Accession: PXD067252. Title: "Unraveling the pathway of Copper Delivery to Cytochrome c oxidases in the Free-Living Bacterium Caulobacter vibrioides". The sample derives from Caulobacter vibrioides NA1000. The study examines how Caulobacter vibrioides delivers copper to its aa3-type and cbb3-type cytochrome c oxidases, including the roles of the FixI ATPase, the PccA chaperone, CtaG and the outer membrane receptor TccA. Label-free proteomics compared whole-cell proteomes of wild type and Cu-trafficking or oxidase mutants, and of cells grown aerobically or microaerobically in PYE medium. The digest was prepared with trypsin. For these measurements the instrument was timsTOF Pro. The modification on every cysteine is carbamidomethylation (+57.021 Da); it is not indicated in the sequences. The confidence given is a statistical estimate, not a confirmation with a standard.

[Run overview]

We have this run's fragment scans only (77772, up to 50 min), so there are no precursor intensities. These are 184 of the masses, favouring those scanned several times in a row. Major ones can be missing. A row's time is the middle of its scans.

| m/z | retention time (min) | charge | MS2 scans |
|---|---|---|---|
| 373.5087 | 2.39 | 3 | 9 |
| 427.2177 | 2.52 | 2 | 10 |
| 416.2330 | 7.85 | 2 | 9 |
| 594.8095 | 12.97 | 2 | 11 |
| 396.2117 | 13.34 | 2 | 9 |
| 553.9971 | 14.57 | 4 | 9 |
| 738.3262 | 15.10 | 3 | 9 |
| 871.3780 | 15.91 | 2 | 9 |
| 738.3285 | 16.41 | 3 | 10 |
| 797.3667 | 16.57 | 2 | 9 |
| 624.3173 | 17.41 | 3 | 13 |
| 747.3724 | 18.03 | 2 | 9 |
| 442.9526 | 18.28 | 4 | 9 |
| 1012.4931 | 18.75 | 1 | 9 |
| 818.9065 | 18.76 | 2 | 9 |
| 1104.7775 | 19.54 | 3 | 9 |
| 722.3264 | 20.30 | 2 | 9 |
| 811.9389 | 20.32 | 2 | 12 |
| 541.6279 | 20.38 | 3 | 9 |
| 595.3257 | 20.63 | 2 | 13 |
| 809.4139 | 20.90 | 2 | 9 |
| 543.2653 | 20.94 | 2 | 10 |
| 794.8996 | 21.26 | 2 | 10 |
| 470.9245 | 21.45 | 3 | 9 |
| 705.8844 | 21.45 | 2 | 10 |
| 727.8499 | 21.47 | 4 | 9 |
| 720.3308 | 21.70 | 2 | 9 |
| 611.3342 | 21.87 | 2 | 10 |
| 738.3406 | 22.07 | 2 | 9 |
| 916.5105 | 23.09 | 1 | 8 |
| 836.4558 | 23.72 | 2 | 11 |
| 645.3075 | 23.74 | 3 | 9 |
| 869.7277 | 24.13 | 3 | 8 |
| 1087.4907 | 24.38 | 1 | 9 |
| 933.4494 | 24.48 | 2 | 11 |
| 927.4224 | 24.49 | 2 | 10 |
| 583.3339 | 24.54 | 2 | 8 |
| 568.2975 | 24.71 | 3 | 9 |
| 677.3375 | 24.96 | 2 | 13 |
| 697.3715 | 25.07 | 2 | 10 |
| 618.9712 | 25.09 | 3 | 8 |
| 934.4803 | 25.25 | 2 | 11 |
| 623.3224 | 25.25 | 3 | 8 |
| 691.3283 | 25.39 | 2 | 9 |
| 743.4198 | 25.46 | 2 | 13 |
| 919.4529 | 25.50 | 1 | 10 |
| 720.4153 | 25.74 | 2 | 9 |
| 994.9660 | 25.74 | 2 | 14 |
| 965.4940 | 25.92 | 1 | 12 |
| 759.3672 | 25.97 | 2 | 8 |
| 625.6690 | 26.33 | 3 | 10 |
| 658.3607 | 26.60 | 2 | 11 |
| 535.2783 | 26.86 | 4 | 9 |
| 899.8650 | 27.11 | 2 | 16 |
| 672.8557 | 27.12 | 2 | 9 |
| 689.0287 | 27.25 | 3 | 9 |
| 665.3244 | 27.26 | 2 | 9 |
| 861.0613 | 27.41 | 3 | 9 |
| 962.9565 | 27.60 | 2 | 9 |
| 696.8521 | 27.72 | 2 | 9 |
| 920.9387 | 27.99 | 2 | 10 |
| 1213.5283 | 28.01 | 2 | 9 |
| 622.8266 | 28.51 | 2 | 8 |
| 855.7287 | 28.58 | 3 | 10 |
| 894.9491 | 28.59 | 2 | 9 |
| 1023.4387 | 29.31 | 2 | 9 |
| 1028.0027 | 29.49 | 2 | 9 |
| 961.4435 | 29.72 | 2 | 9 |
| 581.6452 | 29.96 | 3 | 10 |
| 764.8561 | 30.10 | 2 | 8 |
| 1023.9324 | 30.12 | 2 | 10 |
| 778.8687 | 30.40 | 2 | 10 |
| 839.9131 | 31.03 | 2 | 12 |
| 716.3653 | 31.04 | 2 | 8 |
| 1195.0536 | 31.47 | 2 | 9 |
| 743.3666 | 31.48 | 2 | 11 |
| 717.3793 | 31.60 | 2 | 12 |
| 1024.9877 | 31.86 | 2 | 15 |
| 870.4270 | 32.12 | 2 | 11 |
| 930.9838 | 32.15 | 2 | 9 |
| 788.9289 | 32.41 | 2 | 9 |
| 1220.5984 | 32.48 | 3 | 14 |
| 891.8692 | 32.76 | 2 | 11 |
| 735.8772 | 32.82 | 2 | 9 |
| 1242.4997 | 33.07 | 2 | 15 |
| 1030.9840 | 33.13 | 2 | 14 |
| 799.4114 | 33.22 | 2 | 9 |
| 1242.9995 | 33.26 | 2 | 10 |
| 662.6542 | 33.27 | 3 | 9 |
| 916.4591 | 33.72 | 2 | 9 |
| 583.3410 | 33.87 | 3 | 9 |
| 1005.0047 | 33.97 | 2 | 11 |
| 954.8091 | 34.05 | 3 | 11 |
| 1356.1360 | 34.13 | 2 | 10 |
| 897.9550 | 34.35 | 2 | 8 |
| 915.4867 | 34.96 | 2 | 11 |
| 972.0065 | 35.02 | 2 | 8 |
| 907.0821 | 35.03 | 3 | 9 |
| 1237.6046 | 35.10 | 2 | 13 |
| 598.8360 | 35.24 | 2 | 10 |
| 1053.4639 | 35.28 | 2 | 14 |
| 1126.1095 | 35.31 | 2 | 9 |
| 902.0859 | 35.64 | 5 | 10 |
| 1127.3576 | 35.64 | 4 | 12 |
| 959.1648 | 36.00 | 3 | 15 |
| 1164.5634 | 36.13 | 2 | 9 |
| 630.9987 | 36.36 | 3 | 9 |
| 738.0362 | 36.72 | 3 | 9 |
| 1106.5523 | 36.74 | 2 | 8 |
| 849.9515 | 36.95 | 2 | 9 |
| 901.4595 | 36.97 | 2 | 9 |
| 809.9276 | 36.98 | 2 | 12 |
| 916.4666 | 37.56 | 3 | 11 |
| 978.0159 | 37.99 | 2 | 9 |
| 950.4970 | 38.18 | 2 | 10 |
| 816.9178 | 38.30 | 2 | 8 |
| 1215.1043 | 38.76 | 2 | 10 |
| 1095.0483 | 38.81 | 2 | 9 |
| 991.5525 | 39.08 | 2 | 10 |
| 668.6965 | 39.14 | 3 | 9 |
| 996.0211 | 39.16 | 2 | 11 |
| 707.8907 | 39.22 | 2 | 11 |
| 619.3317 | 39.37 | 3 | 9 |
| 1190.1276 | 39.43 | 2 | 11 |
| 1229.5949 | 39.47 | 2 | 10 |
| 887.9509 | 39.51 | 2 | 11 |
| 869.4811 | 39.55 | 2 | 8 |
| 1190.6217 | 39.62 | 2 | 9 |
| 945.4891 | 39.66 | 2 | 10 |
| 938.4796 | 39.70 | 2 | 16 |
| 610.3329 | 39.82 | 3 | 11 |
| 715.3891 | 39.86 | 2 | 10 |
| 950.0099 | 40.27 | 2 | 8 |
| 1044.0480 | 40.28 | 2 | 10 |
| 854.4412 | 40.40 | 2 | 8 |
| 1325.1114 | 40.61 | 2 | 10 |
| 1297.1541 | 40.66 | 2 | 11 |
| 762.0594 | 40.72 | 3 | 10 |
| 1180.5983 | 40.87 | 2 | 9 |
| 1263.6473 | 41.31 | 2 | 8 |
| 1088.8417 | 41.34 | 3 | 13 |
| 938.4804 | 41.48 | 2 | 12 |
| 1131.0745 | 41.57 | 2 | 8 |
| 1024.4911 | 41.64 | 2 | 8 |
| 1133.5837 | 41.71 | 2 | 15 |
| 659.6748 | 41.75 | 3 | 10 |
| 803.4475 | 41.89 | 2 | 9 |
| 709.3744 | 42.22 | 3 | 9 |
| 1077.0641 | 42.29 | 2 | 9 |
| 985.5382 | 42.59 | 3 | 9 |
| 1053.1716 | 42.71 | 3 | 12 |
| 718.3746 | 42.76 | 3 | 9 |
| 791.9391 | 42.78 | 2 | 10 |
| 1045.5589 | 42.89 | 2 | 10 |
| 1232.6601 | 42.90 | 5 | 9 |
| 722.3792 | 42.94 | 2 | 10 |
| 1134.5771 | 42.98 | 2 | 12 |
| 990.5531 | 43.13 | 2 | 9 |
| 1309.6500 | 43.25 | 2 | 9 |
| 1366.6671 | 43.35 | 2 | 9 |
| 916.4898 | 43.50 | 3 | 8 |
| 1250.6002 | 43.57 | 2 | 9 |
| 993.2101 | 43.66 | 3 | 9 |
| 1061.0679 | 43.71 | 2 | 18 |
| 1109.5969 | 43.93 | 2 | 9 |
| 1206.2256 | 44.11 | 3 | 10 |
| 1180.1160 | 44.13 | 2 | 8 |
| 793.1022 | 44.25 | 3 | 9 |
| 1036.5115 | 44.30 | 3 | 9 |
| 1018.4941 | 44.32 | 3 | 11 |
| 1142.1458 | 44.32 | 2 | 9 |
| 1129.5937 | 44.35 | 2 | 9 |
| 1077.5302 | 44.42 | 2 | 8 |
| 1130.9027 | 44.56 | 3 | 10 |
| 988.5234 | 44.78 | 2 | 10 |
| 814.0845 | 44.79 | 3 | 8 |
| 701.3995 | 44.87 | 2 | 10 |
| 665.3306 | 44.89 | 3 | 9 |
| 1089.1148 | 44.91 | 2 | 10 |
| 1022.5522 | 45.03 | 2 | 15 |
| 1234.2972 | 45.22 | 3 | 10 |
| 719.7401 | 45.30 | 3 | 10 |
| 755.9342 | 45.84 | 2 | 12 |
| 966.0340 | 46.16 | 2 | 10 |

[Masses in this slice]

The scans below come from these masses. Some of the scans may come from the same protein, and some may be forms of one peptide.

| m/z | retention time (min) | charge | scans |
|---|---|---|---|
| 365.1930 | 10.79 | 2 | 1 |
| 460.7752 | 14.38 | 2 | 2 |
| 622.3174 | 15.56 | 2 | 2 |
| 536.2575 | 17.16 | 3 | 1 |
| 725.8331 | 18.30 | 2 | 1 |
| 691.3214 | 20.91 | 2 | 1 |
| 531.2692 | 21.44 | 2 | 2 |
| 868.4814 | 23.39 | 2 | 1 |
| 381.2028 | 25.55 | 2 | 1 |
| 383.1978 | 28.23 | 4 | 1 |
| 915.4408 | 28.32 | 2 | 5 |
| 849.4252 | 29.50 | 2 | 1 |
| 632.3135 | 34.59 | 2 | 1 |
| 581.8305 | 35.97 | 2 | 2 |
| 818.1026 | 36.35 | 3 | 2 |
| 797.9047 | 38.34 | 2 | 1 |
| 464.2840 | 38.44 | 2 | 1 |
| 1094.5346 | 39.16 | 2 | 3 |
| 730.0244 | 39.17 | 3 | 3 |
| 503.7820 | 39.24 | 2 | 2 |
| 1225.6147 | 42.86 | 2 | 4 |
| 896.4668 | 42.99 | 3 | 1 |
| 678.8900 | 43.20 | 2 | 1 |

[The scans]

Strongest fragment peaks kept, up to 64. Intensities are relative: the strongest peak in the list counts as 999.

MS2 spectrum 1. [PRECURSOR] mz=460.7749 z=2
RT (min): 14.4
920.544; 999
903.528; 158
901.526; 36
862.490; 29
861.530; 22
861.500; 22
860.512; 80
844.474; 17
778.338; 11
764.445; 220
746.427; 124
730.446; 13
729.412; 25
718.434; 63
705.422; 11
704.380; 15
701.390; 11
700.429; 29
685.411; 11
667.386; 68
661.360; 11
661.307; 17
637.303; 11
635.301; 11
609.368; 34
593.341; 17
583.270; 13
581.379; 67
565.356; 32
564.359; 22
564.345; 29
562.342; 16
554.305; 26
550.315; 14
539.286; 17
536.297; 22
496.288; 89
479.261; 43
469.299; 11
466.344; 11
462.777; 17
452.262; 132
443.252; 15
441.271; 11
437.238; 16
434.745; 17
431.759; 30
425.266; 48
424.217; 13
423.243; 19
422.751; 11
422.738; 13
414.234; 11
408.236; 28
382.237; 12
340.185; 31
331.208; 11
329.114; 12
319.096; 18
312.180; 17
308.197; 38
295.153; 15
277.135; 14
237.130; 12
Fragment assignments: {"y(2)": 312.180, "y(3)": 425.266, "y(4)": 554.305, "y(5)": 667.386, "y(6)": 764.445, "b(4)": 496.288, "b(5)": 609.368, "b(6)": 746.427, "y(2)-NH3": 295.153, "y(3)-NH3": 408.236, "y(4)-H2O": 536.297, "b(2)-NH3": 237.130, "b(4)-NH3": 479.261, "b(6)-NH3": 729.412, "a(5)": 581.379, "a(6)": 718.434, "prec-NH3++": 452.262, "prec": 920.544, "PIE internal": 340.185}
Candidate: RPIEIHR
How sure: 99%
Also possible: none

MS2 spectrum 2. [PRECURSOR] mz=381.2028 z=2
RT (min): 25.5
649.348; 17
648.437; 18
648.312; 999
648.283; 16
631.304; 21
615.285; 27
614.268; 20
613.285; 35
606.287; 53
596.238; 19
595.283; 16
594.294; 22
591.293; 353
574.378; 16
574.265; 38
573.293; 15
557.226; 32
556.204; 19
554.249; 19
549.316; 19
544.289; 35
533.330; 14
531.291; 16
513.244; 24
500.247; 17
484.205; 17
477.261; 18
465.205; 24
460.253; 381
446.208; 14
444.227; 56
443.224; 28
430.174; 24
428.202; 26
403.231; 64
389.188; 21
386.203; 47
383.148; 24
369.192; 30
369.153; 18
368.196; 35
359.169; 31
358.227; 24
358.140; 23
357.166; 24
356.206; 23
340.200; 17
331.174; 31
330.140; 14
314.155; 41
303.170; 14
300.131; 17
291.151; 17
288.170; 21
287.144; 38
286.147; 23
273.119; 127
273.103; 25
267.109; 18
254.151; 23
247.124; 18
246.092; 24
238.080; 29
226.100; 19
Fragment assignments: {"y(3)": 403.231, "y(4)": 460.253, "y(5)": 591.293, "y(6)": 648.312, "y(2)-NH3": 273.119, "y(3)-NH3": 386.203, "y(4)-NH3": 443.224, "y(5)-NH3": 574.265, "y(5)-H2O++": 287.144, "GMG internal": 246.092}
Candidate: LGMGLDR
How sure: 98%
Also possible: none

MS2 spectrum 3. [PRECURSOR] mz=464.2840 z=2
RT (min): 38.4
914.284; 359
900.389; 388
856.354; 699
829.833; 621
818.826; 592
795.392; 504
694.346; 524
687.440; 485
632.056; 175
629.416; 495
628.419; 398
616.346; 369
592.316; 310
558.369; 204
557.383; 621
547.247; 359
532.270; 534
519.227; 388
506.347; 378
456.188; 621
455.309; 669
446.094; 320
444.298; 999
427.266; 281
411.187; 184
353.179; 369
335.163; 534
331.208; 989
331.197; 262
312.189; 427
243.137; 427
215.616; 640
Fragment assignments: {"y(3)": 331.208, "y(4)": 444.298, "y(5)": 557.383, "y(6)": 628.419, "y(4)-NH3": 427.266, "b(4)-H2O": 353.179}
Candidate: EGLALLGVR
How sure: 99%
Also possible: none

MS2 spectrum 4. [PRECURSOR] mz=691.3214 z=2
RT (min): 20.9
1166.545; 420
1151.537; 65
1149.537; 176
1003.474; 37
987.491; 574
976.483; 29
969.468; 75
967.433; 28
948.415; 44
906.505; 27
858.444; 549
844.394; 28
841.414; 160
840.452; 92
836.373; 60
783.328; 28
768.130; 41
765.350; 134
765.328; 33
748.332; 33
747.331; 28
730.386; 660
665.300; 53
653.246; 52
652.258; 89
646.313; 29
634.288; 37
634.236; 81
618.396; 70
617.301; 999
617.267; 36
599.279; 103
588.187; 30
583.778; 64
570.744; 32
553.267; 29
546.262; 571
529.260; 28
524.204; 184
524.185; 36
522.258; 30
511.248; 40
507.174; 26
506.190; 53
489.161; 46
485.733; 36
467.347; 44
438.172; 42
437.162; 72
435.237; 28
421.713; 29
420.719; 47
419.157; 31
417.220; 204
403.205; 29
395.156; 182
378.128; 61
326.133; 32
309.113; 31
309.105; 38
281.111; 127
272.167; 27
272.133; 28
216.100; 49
Fragment assignments: none
Candidate: no confident match

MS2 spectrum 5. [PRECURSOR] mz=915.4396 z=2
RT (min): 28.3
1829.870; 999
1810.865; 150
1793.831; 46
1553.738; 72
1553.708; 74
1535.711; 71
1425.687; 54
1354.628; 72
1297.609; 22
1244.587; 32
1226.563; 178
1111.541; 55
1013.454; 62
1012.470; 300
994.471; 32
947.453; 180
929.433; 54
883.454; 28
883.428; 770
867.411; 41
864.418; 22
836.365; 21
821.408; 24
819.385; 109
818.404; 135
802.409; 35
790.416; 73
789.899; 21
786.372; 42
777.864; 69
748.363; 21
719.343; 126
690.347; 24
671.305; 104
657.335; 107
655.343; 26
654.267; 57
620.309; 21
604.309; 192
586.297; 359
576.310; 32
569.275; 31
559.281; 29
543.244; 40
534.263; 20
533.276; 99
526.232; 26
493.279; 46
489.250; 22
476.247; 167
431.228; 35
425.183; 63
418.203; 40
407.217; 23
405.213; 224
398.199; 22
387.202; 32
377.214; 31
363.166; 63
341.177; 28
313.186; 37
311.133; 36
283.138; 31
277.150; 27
Fragment assignments: {"y(4)": 418.203, "y(5)": 489.250, "y(6)": 586.297, "y(7)": 657.335, "y(8)": 786.372, "y(9)": 883.428, "y(10)": 1012.470, "y(11)": 1111.541, "y(12)": 1226.563, "y(13)": 1297.609, "y(14)": 1354.628, "y(15)": 1425.687, "y(16)": 1553.708, "b(2)": 277.150, "b(3)": 405.213, "b(4)": 476.247, "b(5)": 533.276, "b(6)": 604.309, "b(7)": 719.343, "b(8)": 818.404, "b(9)": 947.453, "b(12)": 1244.587, "y(6)-NH3": 569.275, "y(10)-H2O": 994.471, "y(16)-H2O": 1535.711, "b(3)-H2O": 387.202, "b(9)-H2O": 929.433, "a(3)": 377.214, "a(8)": 790.416, "prec": 1829.870, "LQA internal": 313.186}
Candidate: YLQAGADVEPEAPAADGR
How sure: 99%
Also possible: none

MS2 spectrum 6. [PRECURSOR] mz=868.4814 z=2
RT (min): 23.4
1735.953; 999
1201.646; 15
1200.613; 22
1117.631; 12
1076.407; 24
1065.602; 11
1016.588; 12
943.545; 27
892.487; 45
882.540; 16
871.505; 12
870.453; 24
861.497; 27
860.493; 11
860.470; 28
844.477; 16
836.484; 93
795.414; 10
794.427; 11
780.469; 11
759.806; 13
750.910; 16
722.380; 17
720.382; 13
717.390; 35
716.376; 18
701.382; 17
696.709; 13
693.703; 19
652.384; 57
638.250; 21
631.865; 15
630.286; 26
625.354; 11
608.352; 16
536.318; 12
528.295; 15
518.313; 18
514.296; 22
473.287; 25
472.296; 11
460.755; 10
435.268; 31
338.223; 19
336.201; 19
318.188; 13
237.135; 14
Fragment assignments: {"y(4)": 472.296, "y(6)": 716.376, "y(7)": 844.477, "y(8)": 943.545, "b(2)": 237.135, "b(3)": 336.201, "b(4)": 435.268, "b(5)": 536.318, "b(7)": 722.380, "b(9)": 892.487, "b(11)": 1117.631, "y(7)-CH4SO": 780.469, "y(10)-CH4SO": 1065.602, "b(3)-H2O": 318.188, "b(5)-H2O": 518.313, "prec-CH4SO++": 836.484, "prec": 1735.953}
Candidate: VHVVTADAVKPM[Oxidation]PVTR
How sure: 90%
Also possible: none

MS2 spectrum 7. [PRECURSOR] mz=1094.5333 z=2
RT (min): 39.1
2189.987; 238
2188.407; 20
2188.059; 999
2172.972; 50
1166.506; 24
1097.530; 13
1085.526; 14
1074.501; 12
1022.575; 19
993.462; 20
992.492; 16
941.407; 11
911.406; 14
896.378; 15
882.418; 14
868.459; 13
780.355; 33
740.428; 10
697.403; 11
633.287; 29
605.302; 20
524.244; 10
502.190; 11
Fragment assignments: {"y(7)": 697.403, "y(10)": 1022.575, "y(19)++": 992.492, "b(6)": 633.287, "b(7)": 780.355, "b(11)": 1166.506, "b(5)-H2O": 502.190, "prec-H2O++": 1085.526, "prec": 2188.059}
Candidate: FGDAELFDAEAPVEHAVSVGK
How sure: 90%
Also possible: none

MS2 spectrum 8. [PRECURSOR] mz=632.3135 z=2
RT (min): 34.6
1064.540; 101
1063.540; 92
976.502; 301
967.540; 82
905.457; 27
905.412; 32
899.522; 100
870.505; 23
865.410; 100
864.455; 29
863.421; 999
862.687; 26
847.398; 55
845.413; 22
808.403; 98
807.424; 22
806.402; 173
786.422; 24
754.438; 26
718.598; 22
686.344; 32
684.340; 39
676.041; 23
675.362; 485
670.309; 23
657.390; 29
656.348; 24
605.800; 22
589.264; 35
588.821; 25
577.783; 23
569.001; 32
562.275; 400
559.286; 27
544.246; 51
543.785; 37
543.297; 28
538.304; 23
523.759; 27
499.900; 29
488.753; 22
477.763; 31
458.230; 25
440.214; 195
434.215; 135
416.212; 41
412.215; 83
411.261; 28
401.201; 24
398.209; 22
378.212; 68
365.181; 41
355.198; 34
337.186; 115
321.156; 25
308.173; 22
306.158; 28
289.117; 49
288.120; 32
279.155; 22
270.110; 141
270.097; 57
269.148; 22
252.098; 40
Fragment assignments: {"y(2)": 306.158, "y(3)": 434.215, "y(4)": 562.275, "y(5)": 675.362, "y(6)": 806.402, "y(7)": 863.421, "y(8)": 976.502, "y(8)++": 488.753, "y(9)": 1063.540, "b(3)": 288.120, "b(4)": 401.201, "b(5)": 458.230, "b(6)": 589.264, "y(9)-NH3++": 523.759, "y(10)-NH3++": 559.286, "b(3)-H2O": 270.110, "b(5)-H2O": 440.214, "b(7)-H2O": 684.340, "y(9) iso1": 1064.540}
Candidate: EASIGMLQQMR
How sure: 99%
Also possible: none

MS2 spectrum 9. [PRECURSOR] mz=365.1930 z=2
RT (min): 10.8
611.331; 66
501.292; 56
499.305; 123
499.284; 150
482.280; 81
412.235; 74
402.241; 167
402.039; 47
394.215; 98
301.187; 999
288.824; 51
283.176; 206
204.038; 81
Fragment assignments: {"y(3)": 301.187, "y(4)": 402.241, "y(5)": 499.284, "y(3)-H2O": 283.176}
Candidate: TEPTPGK
How sure: 95%
Also possible: none

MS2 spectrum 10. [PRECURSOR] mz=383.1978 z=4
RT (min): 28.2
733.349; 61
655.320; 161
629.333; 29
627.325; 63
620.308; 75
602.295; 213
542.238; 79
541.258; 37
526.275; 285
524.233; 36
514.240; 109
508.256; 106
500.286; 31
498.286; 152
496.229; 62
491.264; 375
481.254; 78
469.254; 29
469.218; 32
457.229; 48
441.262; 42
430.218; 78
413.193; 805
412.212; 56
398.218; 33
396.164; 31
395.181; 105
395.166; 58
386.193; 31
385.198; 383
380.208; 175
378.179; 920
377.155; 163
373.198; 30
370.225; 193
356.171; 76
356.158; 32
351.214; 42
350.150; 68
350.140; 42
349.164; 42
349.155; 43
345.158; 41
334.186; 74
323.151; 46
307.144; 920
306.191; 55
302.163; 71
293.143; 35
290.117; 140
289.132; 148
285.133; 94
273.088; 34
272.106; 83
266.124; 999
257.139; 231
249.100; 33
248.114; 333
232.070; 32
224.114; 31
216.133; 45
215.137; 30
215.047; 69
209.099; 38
Fragment assignments: {"y(2)": 307.144, "y(2)-H2O": 289.132, "y(2)-NH3": 290.117, "a(2)": 215.137}
Candidate: ELPIGEVGELWCK
How sure: 60%
Also possible: none of these [40%]
Probably co-isolated: GAHFIELACK [z=3] - b(3) 266.124, y(3) 378.179, b(4) 413.193, y(4) 491.264, b(5) 526.275, y(5) 620.308, b(6) 655.320

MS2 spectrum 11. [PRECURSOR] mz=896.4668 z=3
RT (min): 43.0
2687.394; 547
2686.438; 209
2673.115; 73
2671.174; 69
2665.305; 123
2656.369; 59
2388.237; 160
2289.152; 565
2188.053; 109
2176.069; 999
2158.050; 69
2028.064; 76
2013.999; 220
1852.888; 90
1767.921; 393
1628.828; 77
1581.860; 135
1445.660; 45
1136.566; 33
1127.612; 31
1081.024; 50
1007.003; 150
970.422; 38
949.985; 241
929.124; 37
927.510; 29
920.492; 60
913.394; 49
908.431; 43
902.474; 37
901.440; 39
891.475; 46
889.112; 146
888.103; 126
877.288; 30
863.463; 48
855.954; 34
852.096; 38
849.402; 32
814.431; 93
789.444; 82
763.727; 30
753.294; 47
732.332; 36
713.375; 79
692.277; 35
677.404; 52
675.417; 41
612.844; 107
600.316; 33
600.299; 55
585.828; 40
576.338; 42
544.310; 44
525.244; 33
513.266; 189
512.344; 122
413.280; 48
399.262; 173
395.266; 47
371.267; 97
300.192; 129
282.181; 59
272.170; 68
Fragment assignments: {"y(2)": 272.170, "y(10)++": 585.828, "y(14)": 1581.860, "y(15)++": 855.954, "y(16)": 1767.921, "y(17)++": 949.985, "y(18)++": 1007.003, "y(19)": 2176.069, "y(20)": 2289.152, "y(21)": 2388.237, "b(3)": 300.192, "b(4)": 399.262, "b(5)": 512.344, "b(6)": 675.417, "b(7)": 789.444, "b(8)": 920.492, "y(19)-H2O": 2158.050, "y(20)-NH3++": 1136.566, "b(3)-H2O": 282.181, "b(8)-H2O": 902.474, "a(4)": 371.267, "prec": 2687.394, "SLVI internal": 413.280}
Candidate: VSLVIYNMGEPNTVMNQVLQGKPR
How sure: 90%
Also possible: none

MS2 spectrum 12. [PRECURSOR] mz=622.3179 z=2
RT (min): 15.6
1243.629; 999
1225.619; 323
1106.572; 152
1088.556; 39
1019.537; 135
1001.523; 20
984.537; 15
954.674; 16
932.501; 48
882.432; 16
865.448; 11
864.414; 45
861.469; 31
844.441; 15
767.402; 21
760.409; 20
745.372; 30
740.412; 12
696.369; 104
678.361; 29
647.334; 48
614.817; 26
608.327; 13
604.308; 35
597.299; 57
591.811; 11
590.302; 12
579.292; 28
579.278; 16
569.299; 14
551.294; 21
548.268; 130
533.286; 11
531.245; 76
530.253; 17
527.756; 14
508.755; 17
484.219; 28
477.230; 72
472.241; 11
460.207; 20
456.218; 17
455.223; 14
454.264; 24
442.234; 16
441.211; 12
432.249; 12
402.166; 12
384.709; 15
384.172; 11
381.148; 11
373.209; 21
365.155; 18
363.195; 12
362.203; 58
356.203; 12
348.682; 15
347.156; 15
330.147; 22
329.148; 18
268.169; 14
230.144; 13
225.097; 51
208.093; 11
Fragment assignments: {"y(3)": 362.203, "y(4)": 477.230, "y(5)": 548.268, "y(6)": 647.334, "y(8)": 861.469, "y(9)": 932.501, "y(10)": 1019.537, "y(11)": 1106.572, "b(2)": 225.097, "b(5)": 484.219, "b(6)": 597.299, "b(7)": 696.369, "b(8)": 767.402, "b(9)": 882.432, "y(4)-NH3": 460.207, "y(5)-H2O": 530.253, "y(5)-NH3": 531.245, "y(8)-NH3": 844.441, "y(10)-H2O": 1001.523, "y(11)-H2O": 1088.556, "b(4)-H2O": 365.155, "b(6)-H2O": 579.292, "b(7)-H2O": 678.361, "b(9)-H2O": 864.414, "a(5)": 456.218, "prec": 1243.629, "SSAT internal": 347.156, "SATL internal": 373.209}
Candidate: HSSATLVADNTK
How sure: 99%
Also possible: none

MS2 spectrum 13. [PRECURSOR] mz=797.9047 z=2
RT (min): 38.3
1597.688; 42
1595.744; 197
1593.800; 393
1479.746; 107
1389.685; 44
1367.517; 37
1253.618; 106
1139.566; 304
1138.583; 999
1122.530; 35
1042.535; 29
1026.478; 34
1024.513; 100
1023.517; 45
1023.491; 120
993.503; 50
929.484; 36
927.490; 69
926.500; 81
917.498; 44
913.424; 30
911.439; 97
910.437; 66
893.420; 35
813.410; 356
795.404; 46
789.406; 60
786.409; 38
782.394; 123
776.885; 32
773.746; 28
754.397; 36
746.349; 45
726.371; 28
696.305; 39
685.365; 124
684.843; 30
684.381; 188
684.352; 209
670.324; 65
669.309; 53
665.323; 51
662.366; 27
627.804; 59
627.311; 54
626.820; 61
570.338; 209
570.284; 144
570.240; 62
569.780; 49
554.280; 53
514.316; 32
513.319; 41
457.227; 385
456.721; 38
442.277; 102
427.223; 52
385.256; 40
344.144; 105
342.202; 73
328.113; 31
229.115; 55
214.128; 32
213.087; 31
Fragment assignments: {"y(3)": 385.256, "y(4)": 442.277, "y(5)": 513.319, "y(6)": 570.338, "y(7)": 684.381, "y(8)": 813.410, "y(9)": 926.500, "y(11)": 1138.583, "y(12)": 1253.618, "y(12)++": 627.311, "b(2)": 229.115, "b(3)": 342.202, "b(4)": 457.227, "b(5)": 554.280, "b(6)": 669.309, "b(7)": 782.394, "b(8)": 911.439, "b(14)": 1479.746, "y(8)-H2O": 795.404, "y(10)-H2O": 1023.517, "y(10)-NH3": 1024.513, "b(8)-H2O": 893.420, "a(7)": 754.397, "prec-NH3++": 789.406, "DP internal": 213.087, "GR internal": 214.128, "DPD internal": 328.113, "DLD internal": 344.144}
Candidate: IDLDPDIENGAGRIP
How sure: 99%
Also possible: none

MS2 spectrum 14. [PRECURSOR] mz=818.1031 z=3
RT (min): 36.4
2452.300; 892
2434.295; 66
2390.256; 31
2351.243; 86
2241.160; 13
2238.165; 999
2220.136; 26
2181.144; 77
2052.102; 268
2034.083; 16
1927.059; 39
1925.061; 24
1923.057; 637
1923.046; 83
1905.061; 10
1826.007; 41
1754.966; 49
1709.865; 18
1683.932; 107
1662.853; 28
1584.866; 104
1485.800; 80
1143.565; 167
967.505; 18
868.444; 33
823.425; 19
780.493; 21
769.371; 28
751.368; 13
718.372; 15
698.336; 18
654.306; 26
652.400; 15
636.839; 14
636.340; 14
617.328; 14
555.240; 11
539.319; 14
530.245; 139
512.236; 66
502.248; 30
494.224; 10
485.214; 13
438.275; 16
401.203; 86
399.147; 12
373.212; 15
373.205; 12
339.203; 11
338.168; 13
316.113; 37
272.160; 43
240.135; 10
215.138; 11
Fragment assignments: {"y(5)": 617.328, "y(6)": 718.372, "y(11)": 1143.565, "y(12)++": 636.340, "y(14)": 1485.800, "y(15)": 1584.866, "y(16)": 1683.932, "y(17)": 1754.966, "y(18)": 1826.007, "y(19)": 1923.057, "y(20)": 2052.102, "y(21)": 2181.144, "y(22)": 2238.165, "y(23)": 2351.243, "b(2)": 215.138, "b(3)": 272.160, "b(4)": 401.203, "b(5)": 530.245, "b(7)": 698.336, "b(8)": 769.371, "b(9)": 868.444, "b(10)": 967.505, "y(19)-H2O": 1905.061, "y(20)-H2O": 2034.083, "y(22)-H2O": 2220.136, "b(5)-H2O": 512.236, "b(8)-H2O": 751.368, "a(5)": 502.248, "prec": 2452.300, "PAA internal": 240.135, "GEE internal": 316.113, "PAAV internal": 339.203, "PAAVV internal": 438.275, "PAAVVT internal": 539.319, "y(12)++ iso1": 636.839}
Candidate: TLGEEPAAVVTLKPGAEATEAELR
How sure: 99%
Also possible: none

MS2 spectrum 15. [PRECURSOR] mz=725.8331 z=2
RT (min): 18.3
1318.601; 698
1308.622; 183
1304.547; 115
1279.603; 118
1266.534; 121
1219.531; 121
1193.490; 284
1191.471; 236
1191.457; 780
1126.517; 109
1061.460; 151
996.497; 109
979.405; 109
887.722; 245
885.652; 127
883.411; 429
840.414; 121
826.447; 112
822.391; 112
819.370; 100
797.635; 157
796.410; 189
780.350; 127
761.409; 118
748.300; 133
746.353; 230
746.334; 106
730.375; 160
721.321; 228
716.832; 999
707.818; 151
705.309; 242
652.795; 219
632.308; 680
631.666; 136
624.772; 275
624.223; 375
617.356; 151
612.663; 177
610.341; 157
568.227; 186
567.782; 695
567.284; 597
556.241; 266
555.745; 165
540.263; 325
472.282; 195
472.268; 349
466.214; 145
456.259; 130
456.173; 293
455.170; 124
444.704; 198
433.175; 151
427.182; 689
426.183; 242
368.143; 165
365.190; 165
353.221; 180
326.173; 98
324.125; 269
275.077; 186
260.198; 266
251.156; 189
Fragment assignments: {"y(2)": 260.198, "y(4)": 472.282, "y(5)": 632.308, "y(6)": 746.353, "y(7)": 883.411, "y(8)": 996.497, "y(9)++": 567.284, "b(4)": 455.170, "b(6)": 705.309, "b(7)": 819.370, "b(8)": 979.405, "b(10)": 1191.471, "b(11)": 1304.547, "prec-H2O++": 716.832, "PDL internal": 326.173, "y(9)++ iso1": 567.782}
Candidate: MGEHLHNCPDLK
How sure: 99%
Also possible: none

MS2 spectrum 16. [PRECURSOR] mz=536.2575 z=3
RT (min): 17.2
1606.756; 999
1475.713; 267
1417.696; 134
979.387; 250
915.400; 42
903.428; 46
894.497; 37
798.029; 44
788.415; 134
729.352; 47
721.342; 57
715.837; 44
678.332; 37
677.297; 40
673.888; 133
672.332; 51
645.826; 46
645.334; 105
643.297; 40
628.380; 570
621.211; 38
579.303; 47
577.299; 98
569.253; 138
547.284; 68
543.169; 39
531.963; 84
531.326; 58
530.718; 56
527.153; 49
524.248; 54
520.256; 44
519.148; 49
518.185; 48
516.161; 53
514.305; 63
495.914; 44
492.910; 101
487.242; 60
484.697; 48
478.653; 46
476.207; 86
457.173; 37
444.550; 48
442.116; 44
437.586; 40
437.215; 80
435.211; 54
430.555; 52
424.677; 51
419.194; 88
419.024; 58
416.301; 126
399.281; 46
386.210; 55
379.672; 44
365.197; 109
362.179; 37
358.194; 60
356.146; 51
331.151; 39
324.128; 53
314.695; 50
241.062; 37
Relative to scan 15, this peptide measures about 156.10 Da heavier. Recurring here: scan 15's b(8). Moved by the same mass, divided by the ion's charge: that scan's y(2) to 416.301 (y(3) here), y(4) to 628.380 (y(5) here), y(5) to 788.415 (y(6) here), y(9)++ to 645.334 (y(10)++ here).
Fragment assignments: {"y(3)": 416.301, "y(4)": 531.326, "y(5)": 628.380, "y(5)++": 314.695, "y(6)": 788.415, "y(8)++": 520.256, "y(10)++": 645.334, "y(10)+++": 430.555, "y(12)": 1475.713, "b(8)": 979.387, "y(4)-NH3": 514.305, "y(12)-H2O++": 729.352, "prec": 1606.756, "LHN internal": 365.197, "GEHL internal": 437.215}
Candidate: MGEHLHNCPDLKR
How sure: 99%
Also possible: none

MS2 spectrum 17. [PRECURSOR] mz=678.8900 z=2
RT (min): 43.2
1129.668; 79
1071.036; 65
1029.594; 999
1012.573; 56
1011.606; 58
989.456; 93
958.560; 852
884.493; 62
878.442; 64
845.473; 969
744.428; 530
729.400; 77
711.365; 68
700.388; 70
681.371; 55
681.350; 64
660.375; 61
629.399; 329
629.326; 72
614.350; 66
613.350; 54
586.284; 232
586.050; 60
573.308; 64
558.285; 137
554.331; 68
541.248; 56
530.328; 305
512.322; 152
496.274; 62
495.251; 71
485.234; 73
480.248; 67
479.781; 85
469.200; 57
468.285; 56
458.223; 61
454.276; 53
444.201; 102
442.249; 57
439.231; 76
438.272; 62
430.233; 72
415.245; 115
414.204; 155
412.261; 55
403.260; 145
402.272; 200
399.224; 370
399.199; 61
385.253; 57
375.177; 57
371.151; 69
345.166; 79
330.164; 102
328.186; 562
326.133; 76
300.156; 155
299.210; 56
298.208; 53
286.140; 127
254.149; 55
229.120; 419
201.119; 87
Fragment assignments: {"y(4)": 402.272, "y(5)": 530.328, "y(6)": 629.399, "y(7)": 744.428, "y(8)": 845.473, "y(9)": 958.560, "y(9)++": 479.781, "y(10)": 1029.594, "b(2)": 229.120, "b(3)": 328.186, "b(4)": 399.224, "b(6)": 613.350, "y(10)-NH3": 1012.573, "LTD internal": 330.164}
Candidate: DLVALTDVQAALK
How sure: 99%
Also possible: none

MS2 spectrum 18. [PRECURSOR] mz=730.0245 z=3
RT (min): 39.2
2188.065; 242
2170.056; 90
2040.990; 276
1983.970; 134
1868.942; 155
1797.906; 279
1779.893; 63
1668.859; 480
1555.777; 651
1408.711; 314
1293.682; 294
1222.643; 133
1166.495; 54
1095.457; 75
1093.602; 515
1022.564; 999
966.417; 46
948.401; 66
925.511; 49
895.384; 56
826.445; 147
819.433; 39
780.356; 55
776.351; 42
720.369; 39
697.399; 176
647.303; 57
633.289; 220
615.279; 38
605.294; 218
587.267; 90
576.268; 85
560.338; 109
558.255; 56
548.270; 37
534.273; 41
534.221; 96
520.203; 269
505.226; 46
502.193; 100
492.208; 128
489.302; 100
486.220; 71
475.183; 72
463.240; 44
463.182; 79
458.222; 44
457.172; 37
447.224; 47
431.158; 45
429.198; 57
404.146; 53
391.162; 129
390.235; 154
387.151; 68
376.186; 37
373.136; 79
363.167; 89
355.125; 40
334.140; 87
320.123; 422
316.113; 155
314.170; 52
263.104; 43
Same neutral mass as scan 7, at another charge and at about the same time. Recurring here: that scan's b(6), b(7), b(11), y(7) and y(10).
Fragment assignments: {"y(4)": 390.235, "y(5)": 489.302, "y(6)": 560.338, "y(7)": 697.399, "y(8)": 826.445, "y(9)": 925.511, "y(10)": 1022.564, "y(11)": 1093.602, "y(12)": 1222.643, "y(13)": 1293.682, "y(14)": 1408.711, "y(15)": 1555.777, "y(16)": 1668.859, "y(17)": 1797.906, "y(18)": 1868.942, "y(19)": 1983.970, "y(20)": 2040.990, "b(3)": 320.123, "b(4)": 391.162, "b(5)": 520.203, "b(6)": 633.289, "b(7)": 780.356, "b(8)": 895.384, "b(9)": 966.417, "b(10)": 1095.457, "b(11)": 1166.495, "y(17)-H2O": 1779.893, "b(5)-H2O": 502.193, "b(6)-H2O": 615.279, "a(4)": 363.167, "a(5)": 492.208, "a(6)": 605.294, "prec": 2188.065, "FD internal": 263.104, "AEL internal": 314.170, "DAE internal": 316.113, "FDA internal": 334.140, "GDAE internal": 373.136, "LFD internal": 376.186, "DAEA internal": 387.151, "DAEL internal": 429.198, "LFDA internal": 447.224, "FDAE internal": 463.182, "ELFD internal": 505.226}
Candidate: FGDAELFDAEAPVEHAVSVGK
How sure: 99%
Also possible: none

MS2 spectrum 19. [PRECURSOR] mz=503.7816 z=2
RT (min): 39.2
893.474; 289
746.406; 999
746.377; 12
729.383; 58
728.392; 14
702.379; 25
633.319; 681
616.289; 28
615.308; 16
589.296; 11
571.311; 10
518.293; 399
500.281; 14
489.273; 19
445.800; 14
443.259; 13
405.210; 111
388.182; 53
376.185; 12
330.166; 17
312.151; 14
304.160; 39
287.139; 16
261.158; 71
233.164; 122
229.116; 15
Fragment assignments: {"y(2)": 304.160, "y(3)": 405.210, "y(4)": 518.293, "y(5)": 633.319, "y(6)": 746.406, "y(7)": 893.474, "b(2)": 261.158, "b(4)": 489.273, "y(2)-NH3": 287.139, "y(3)-NH3": 388.182, "y(4)-H2O": 500.281, "y(5)-H2O": 615.308, "y(5)-NH3": 616.289, "y(6)-H2O": 728.392, "y(6)-NH3": 729.383, "a(2)": 233.164, "DLT internal": 330.166, "FLD internal": 376.185}
Candidate: LFLDLTER
How sure: 99%
Also possible: none

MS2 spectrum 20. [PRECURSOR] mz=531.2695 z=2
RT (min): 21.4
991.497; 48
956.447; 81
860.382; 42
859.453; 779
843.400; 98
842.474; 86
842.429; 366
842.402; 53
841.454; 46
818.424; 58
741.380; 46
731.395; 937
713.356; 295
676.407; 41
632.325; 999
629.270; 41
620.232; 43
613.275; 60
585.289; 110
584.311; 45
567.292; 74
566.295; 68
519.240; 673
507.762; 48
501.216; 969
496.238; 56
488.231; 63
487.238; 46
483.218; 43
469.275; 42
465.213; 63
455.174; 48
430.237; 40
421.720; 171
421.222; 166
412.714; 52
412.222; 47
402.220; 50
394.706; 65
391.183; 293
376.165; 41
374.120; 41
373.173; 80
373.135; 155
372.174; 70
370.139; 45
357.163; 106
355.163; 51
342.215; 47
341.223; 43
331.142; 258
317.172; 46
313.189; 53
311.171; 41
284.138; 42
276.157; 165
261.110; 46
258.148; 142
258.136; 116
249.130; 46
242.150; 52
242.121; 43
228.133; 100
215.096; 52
Fragment assignments: {"y(2)": 276.157, "y(3)": 391.183, "y(4)": 519.240, "y(5)": 632.325, "y(6)": 731.395, "y(7)": 859.453, "b(3)": 331.142, "y(2)-H2O": 258.148, "y(3)-H2O": 373.173, "y(7)-NH3": 842.429, "y(7)-H2O++": 421.222, "y(7)-NH3++": 421.720, "y(8)-NH3++": 487.238, "QV internal": 228.133, "IQ internal": 242.150, "QDE internal": 373.135, "QVIQ internal": 469.275}
Candidate: AMQVIQDEK
How sure: 99%
Also possible: none

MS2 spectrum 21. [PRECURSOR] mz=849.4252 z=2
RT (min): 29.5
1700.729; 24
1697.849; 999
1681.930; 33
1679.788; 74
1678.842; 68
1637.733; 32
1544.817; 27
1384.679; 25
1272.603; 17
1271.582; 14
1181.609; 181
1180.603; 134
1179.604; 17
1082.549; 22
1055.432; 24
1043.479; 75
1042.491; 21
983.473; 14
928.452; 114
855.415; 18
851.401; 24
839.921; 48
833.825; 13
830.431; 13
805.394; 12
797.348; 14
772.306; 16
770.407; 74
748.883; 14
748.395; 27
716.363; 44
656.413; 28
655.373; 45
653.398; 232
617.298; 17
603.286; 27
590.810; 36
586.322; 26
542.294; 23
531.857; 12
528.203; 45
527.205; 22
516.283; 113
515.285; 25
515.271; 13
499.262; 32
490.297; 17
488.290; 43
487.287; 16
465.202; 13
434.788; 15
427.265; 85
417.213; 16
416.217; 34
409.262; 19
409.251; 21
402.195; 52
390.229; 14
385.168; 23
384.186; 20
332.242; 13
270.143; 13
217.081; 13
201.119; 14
Fragment assignments: {"y(6)": 603.286, "y(7)": 716.363, "y(9)": 928.452, "y(10)": 1043.479, "y(12)": 1271.582, "y(13)": 1384.679, "b(4)": 427.265, "b(5)": 542.294, "b(6)": 655.373, "b(7)": 770.407, "b(4)-H2O": 409.251, "prec": 1697.849}
Candidate: GQKIDLDPDIENGAGR
How sure: 90%
Also possible: none

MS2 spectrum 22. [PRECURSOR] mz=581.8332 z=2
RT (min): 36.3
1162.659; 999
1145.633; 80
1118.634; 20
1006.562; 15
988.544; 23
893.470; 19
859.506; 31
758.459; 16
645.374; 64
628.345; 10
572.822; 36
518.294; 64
Against scan 19, this peptide measures about 156.10 Da heavier. The peaks in common include that scan's y(4) and y(7). Shifted by that mass: scan 19's b(4) to 645.374 (b(5) here).
Fragment assignments: {"y(4)": 518.294, "y(7)": 893.470, "y(8)": 1006.562, "b(5)": 645.374, "b(6)": 758.459, "b(7)": 859.506, "b(8)": 988.544, "b(5)-NH3": 628.345, "prec-H2O++": 572.822, "prec": 1162.659}
Candidate: RLFLDLTER
How sure: 99%
Also possible: none

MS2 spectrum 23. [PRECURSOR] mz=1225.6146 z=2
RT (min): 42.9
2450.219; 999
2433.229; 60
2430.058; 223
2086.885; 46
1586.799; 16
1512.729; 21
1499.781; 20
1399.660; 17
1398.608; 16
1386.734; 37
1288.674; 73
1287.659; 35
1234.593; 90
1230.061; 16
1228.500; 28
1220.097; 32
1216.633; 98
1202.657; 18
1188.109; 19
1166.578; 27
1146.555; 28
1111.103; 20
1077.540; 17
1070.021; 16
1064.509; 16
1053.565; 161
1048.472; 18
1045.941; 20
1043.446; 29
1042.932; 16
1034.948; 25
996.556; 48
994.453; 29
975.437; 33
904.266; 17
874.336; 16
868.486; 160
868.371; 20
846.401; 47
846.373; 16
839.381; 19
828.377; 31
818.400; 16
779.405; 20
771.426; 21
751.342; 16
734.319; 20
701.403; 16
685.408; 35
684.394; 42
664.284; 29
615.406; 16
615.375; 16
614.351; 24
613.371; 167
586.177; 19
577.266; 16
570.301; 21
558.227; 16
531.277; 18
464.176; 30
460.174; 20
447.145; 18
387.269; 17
Fragment assignments: {"y(3)": 387.269, "y(5)": 613.371, "y(6)": 684.394, "y(7)": 771.426, "y(8)": 868.486, "y(10)": 996.556, "y(11)": 1053.565, "y(12)": 1216.633, "y(13)": 1287.659, "y(14)": 1386.734, "y(16)": 1586.799, "b(4)": 464.176, "b(5)": 577.266, "b(6)": 664.284, "b(10)": 1064.509, "b(12)": 1234.593, "b(4)-NH3": 447.145, "b(8)-H2O": 846.401, "b(9)-H2O": 975.437, "prec": 2450.219}
Candidate: ANYDLSSIEAVAYGGAPSAPELVR
How sure: 99%
Also possible: none

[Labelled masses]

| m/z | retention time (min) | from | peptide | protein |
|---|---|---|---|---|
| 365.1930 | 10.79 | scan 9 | TEPTPGK | Uncharacterized protein (A0A0H3C815) |
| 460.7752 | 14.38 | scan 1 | RPIEIHR | Uncharacterized protein (A0A0H3C815) |
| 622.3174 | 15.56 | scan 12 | HSSATLVADNTK | AcrR-family transcriptional regulator (A0A0H3C6V4) |
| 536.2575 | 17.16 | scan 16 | MGEHLHNCPDLKR | 3-methylmercaptopropionyl-CoA ligase (A0A0H3C6D9) |
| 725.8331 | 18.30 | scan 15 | MGEHLHNCPDLK | 3-methylmercaptopropionyl-CoA ligase (A0A0H3C6D9) |
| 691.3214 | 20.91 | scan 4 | no label | - |
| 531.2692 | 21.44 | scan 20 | AMQVIQDEK | 3-methylmercaptopropionyl-CoA ligase (A0A0H3C6D9) |
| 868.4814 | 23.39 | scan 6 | VHVVTADAVKPM[Oxidation]PVTR | Uncharacterized protein (A0A0H3C7N4) |
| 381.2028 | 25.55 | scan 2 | LGMGLDR | Outer membrane lipoprotein (A0A0H3CCK7) |
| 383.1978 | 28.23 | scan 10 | ELPIGEVGELWCK (uncertain) | 3-methylmercaptopropionyl-CoA ligase (A0A0H3C6D9), if the peptide is right |
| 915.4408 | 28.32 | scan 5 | YLQAGADVEPEAPAADGR | AcrR-family transcriptional regulator (A0A0H3C6V4) |
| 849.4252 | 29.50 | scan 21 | GQKIDLDPDIENGAGR | Uncharacterized protein (A0A0H3C815) |
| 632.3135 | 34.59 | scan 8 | EASIGMLQQMR | Uncharacterized protein (A0A0H3C7N4) |
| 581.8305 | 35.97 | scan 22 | RLFLDLTER | Uncharacterized protein (A0A0H3C815) |
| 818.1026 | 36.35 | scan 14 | TLGEEPAAVVTLKPGAEATEAELR | 3-methylmercaptopropionyl-CoA ligase (A0A0H3C6D9) |
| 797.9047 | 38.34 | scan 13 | IDLDPDIENGAGRIP | Uncharacterized protein (A0A0H3C815) |
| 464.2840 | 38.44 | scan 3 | EGLALLGVR | sigF |
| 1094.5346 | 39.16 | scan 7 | FGDAELFDAEAPVEHAVSVGK | DUF2849 domain-containing protein (A0A0H3C8U1) |
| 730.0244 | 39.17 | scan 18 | FGDAELFDAEAPVEHAVSVGK | DUF2849 domain-containing protein (A0A0H3C8U1) |
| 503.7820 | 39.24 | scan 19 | LFLDLTER | Uncharacterized protein (A0A0H3C815) |
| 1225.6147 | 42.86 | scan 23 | ANYDLSSIEAVAYGGAPSAPELVR | 3-methylmercaptopropionyl-CoA ligase (A0A0H3C6D9) |
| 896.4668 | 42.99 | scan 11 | VSLVIYNMGEPNTVMNQVLQGKPR | Outer membrane lipoprotein (A0A0H3CCK7) |
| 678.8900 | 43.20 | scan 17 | DLVALTDVQAALK | Uncharacterized protein (A0A0H3C7N4) |

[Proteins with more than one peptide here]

- Scans 1, 9, 13, 19, 21 and 22: 6 peptides of Uncharacterized protein (CCNA_01480, A0A0H3C815). These scans cover residues 2-8, 33-41, 62-68 and 118-135 of its 135 residues.
- Scans 2 and 11: 2 peptides of Outer membrane lipoprotein (CCNA_03806, A0A0H3CCK7). These scans cover residues 74-80 and 102-125 of its 286 residues.
- Scans 5 and 12: 2 peptides of AcrR-family transcriptional regulator (CCNA_01235, A0A0H3C6V4). These scans cover residues 7-24 and 131-142 of its 210 residues.
- Scans 6, 8 and 17: 3 peptides of Uncharacterized protein (CCNA_00729, A0A0H3C7N4). These scans cover residues 127-142, 247-259 and 309-319 of its 434 residues.
- Scans 14, 15, 16, 20 and 23: 5 peptides of 3-methylmercaptopropionyl-CoA ligase (CCNA_01382, A0A0H3C6D9). These scans cover residues 160-172, 312-320, 341-364 and 517-540 of its 583 residues. Scan 10 may belong here too.